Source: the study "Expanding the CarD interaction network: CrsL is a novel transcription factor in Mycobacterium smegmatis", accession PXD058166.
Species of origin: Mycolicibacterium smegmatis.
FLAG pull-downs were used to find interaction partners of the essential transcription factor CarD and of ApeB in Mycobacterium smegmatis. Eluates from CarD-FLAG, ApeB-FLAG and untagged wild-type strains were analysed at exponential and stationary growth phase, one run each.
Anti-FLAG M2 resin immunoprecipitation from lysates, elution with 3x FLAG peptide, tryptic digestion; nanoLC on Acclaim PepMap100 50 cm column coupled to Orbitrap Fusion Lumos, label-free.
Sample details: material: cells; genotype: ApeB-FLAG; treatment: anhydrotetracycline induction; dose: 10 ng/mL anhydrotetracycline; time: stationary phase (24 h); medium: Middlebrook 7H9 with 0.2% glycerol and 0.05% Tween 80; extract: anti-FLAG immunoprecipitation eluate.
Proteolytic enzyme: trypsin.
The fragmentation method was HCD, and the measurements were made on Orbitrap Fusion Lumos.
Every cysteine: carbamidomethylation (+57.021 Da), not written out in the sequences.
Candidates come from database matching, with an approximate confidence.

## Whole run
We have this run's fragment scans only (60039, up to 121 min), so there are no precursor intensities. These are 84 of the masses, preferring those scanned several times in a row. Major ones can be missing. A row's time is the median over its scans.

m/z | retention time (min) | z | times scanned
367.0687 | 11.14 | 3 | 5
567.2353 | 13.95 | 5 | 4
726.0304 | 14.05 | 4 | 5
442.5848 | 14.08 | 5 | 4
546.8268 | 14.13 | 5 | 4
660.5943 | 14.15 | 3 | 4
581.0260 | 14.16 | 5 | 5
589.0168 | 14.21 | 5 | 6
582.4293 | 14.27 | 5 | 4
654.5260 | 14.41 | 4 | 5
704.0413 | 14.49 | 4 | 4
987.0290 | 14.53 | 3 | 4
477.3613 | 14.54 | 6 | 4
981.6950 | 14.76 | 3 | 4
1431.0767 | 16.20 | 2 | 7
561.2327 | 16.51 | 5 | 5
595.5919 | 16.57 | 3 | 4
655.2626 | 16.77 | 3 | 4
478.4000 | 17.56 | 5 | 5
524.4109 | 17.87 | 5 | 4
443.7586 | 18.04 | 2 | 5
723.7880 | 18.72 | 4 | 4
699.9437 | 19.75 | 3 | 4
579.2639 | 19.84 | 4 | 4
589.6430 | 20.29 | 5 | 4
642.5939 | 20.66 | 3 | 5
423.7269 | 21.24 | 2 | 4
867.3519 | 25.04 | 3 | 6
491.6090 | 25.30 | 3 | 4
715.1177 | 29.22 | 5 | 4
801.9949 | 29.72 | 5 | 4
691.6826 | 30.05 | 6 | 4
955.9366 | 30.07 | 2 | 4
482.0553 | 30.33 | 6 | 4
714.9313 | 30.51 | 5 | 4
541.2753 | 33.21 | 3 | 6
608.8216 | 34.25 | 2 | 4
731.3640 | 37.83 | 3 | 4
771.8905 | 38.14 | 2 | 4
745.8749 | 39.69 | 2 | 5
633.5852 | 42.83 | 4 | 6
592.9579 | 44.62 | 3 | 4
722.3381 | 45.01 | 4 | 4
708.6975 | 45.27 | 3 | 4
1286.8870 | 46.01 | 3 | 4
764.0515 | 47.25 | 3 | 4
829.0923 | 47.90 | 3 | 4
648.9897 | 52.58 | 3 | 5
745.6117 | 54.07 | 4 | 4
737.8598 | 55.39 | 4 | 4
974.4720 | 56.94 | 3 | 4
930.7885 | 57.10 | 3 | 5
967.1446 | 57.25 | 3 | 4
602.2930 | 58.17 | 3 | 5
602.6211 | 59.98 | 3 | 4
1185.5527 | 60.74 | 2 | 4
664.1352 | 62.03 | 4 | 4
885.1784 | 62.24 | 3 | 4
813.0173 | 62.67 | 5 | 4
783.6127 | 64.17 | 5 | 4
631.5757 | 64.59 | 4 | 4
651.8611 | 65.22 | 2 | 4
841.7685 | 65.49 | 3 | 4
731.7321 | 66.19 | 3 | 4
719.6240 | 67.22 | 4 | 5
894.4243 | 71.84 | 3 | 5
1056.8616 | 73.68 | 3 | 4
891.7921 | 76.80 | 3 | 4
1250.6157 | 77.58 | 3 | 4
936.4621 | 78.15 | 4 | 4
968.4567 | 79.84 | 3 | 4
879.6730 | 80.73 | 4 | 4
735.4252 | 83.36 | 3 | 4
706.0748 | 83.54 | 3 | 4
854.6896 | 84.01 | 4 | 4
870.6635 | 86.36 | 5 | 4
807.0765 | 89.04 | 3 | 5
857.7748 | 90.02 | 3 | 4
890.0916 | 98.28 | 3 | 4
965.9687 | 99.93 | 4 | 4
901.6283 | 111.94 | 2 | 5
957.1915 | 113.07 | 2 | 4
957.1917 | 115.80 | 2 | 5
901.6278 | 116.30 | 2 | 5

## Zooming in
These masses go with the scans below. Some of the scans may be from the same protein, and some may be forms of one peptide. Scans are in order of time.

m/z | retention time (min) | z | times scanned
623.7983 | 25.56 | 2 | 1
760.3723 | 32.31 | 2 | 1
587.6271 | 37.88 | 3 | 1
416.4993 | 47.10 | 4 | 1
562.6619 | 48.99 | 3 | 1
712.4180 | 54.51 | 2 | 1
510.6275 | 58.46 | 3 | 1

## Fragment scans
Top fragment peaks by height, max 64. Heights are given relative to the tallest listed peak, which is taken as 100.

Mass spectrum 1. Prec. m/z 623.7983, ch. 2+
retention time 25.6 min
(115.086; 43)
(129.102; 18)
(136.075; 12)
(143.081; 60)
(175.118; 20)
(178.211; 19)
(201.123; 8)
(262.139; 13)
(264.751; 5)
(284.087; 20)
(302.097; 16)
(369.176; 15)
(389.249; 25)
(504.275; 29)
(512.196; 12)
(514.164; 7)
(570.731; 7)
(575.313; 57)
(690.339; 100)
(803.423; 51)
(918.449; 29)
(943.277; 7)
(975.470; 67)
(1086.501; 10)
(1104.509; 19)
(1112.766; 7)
Suggested sequence: AAEGDLDADTIR (0.99)
Interpreted peaks: y6 690.34 | y9 975.47 | b2 143.08 | y5 575.31 | y7 803.42 | a2 115.09 | y4 504.28 | y8 918.45 | y3 389.25 | y1 175.12 | EGD-H2O internal 284.09 | y10 1104.51 | EGD internal 302.10 | y10-H2O 1086.50

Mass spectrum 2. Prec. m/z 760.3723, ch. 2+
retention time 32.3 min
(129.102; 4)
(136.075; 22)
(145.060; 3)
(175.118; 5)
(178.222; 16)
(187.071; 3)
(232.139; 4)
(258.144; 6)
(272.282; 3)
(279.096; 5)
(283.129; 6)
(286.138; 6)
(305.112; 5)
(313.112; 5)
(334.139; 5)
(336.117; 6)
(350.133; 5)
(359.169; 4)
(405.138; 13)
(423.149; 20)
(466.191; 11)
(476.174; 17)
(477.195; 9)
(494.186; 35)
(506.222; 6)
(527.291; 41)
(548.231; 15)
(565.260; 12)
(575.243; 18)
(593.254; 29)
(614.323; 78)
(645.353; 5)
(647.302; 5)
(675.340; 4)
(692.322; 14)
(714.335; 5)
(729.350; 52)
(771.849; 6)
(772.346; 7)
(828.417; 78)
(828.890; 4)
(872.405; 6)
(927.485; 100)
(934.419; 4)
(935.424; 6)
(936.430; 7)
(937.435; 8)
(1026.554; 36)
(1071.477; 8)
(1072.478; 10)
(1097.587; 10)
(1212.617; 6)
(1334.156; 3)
Suggested sequence: SGYDAVVVDSPPTGR (0.99)
Interpreted peaks: y9 927.49 | y6 614.32 | y8 828.42 | y7 729.35 | y5 527.29 | y10 1026.55 | b5 494.19 | b6 593.25 | Imm-Y 136.08 | b4 423.15 | b6-H2O 575.24 | b5-H2O 476.17 | b7 692.32 | b4-H2O 405.14 | a6 565.26 | a5 466.19 | y11 1097.59 | y12 1212.62 | GYD internal 336.12 | DAV internal 286.14 | YD internal 279.10 | y1 175.12 | YDA internal 350.13 | y2 232.14 | DA internal 187.07 | b2 145.06

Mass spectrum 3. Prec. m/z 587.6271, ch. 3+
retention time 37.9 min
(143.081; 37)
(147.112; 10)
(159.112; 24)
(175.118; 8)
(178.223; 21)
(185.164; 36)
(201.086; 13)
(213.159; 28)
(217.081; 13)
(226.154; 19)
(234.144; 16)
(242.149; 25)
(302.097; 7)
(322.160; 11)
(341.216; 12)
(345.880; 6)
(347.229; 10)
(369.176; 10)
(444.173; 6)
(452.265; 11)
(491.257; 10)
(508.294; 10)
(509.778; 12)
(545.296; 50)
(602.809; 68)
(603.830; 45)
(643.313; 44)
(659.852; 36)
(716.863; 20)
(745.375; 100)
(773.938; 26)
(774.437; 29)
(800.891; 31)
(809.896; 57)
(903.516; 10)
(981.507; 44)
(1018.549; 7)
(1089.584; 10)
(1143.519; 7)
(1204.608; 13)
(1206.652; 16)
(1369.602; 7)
Relative to scan 1, the neutral mass is about 514.28 Da heavier. Recurring here: scan 1's b2. Moved by the same mass: that scan's y3 to 903.52 (y8 here), y4 to 1018.55 (y9 here), y5 to 1089.58 (y10 here), y6 to 1204.61 (y11 here).
Suggested sequence: AAEGDLDADTIRADLSK (0.99)
Interpreted peaks: y14^2+ 745.38 | y11^2+ 602.81 | y15^2+ 809.90 | y10^2+ 545.30 | b2 143.08 | y15-H2O^2+ 800.89 | y13^2+ 716.86 | y2 234.14 | DT internal 217.08 | AE internal 201.09 | y11 1204.61 | y9^2+ 509.78 | y8^2+ 452.27 | y8 903.52 | y1 147.11 | y10 1089.58 | y3 347.23 | y9 1018.55 | EGD internal 302.10 | b5 444.17

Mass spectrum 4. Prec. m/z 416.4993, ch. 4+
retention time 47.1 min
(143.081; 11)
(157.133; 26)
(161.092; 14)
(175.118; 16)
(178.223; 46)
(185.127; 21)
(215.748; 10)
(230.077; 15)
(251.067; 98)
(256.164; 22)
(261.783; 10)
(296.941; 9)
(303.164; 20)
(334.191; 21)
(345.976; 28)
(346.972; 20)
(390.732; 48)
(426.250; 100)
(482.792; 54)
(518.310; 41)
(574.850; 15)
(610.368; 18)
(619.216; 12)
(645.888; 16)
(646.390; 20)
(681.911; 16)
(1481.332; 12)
Suggested sequence: STIAAALALALAAHGRR (0.99)
Interpreted peaks: y8^2+ 426.25 | y9^2+ 482.79 | y7^2+ 390.73 | y10^2+ 518.31 | IA-CO internal 157.13 | IAA internal 256.16 | IA internal 185.13 | y6^2+ 334.19 | y13^2+ isotope 646.39 | y12^2+ 610.37 | y13^2+ 645.89 | y1 175.12 | y11^2+ 574.85 | a2 161.09 | AA internal 143.08

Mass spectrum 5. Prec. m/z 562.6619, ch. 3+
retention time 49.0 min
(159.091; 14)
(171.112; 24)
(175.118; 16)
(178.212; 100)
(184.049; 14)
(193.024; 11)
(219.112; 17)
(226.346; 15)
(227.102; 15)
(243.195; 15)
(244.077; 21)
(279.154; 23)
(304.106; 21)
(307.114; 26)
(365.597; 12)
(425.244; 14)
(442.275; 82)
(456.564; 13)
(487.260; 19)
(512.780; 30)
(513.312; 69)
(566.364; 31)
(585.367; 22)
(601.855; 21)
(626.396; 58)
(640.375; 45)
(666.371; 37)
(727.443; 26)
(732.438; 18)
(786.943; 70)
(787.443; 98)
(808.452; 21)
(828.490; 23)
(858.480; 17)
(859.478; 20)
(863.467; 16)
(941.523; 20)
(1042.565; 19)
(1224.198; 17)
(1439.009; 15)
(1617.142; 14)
Suggested sequence: RIGAIEFATTIAPGLR (0.99)
Interpreted peaks: b7 787.44 | y4 442.28 | y5 513.31 | y6 626.40 | b6 640.38 | y7 727.44 | IG internal 171.11 | y8 828.49 | b9-H2O 941.52 | b10-H2O 1042.57 | FA internal 219.11 | b8 858.48 | y1 175.12

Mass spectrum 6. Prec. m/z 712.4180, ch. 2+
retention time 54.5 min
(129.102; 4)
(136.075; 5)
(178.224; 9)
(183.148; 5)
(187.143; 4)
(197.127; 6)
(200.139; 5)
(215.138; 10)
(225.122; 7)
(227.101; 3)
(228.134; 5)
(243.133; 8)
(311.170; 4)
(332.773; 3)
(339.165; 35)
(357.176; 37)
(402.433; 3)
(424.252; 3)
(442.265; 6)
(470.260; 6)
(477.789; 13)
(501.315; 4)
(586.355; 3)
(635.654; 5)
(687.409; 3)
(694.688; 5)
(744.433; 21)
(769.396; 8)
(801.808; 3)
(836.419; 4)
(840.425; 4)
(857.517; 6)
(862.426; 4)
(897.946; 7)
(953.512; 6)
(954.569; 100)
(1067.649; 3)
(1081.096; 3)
Suggested sequence: ELNLPIGSVIVNR (0.99)
Interpreted peaks: y9 954.57 | b3 357.18 | b3-H2O 339.17 | y7 744.43 | y9^2+ 477.79 | a2 215.14 | b2 243.13 | b2-H2O 225.12 | a4 442.27 | y8 857.52 | b4 470.26 | LN-CO internal 200.14 | LN internal 228.13 | y4 501.32 | y10 1067.65 | y6 687.41

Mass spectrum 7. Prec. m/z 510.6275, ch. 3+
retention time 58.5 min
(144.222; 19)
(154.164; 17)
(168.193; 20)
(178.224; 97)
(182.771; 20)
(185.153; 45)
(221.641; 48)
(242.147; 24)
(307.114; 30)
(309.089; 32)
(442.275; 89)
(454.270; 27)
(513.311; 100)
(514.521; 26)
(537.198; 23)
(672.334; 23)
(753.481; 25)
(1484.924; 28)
Suggested sequence: IGAIEFATTIAPGLR (0.60); or other (0.40)
Interpreted peaks: y5 513.31 | y4 442.28 | y4^2+ 221.64 | b3 242.15

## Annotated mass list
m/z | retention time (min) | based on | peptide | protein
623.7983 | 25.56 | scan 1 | AAEGDLDADTIR | Anion-transporting ATPase (I7FME3)
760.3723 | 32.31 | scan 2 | SGYDAVVVDSPPTGR | Anion-transporting ATPase (I7FME3)
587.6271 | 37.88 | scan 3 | AAEGDLDADTIRADLSK | Anion-transporting ATPase (I7FME3)
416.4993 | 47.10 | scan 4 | STIAAALALALAAHGRR | Anion-transporting ATPase (I7FME3)
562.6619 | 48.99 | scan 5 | RIGAIEFATTIAPGLR | Anion-transporting ATPase (I7FME3)
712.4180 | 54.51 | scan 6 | ELNLPIGSVIVNR | Anion-transporting ATPase (I7FME3)
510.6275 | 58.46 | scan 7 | IGAIEFATTIAPGLR (uncertain) | Anion-transporting ATPase (I7FME3), if the peptide is right

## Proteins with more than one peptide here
- Scans 1, 2, 3, 4, 5 and 6: 6 peptides of Anion-transporting ATPase (MSMEI_6033, I7FME3). These scans cover residues 34-50, 117-132, 158-172, 233-245 and 259-275 of its 344 residues. Scan 7 may belong here too.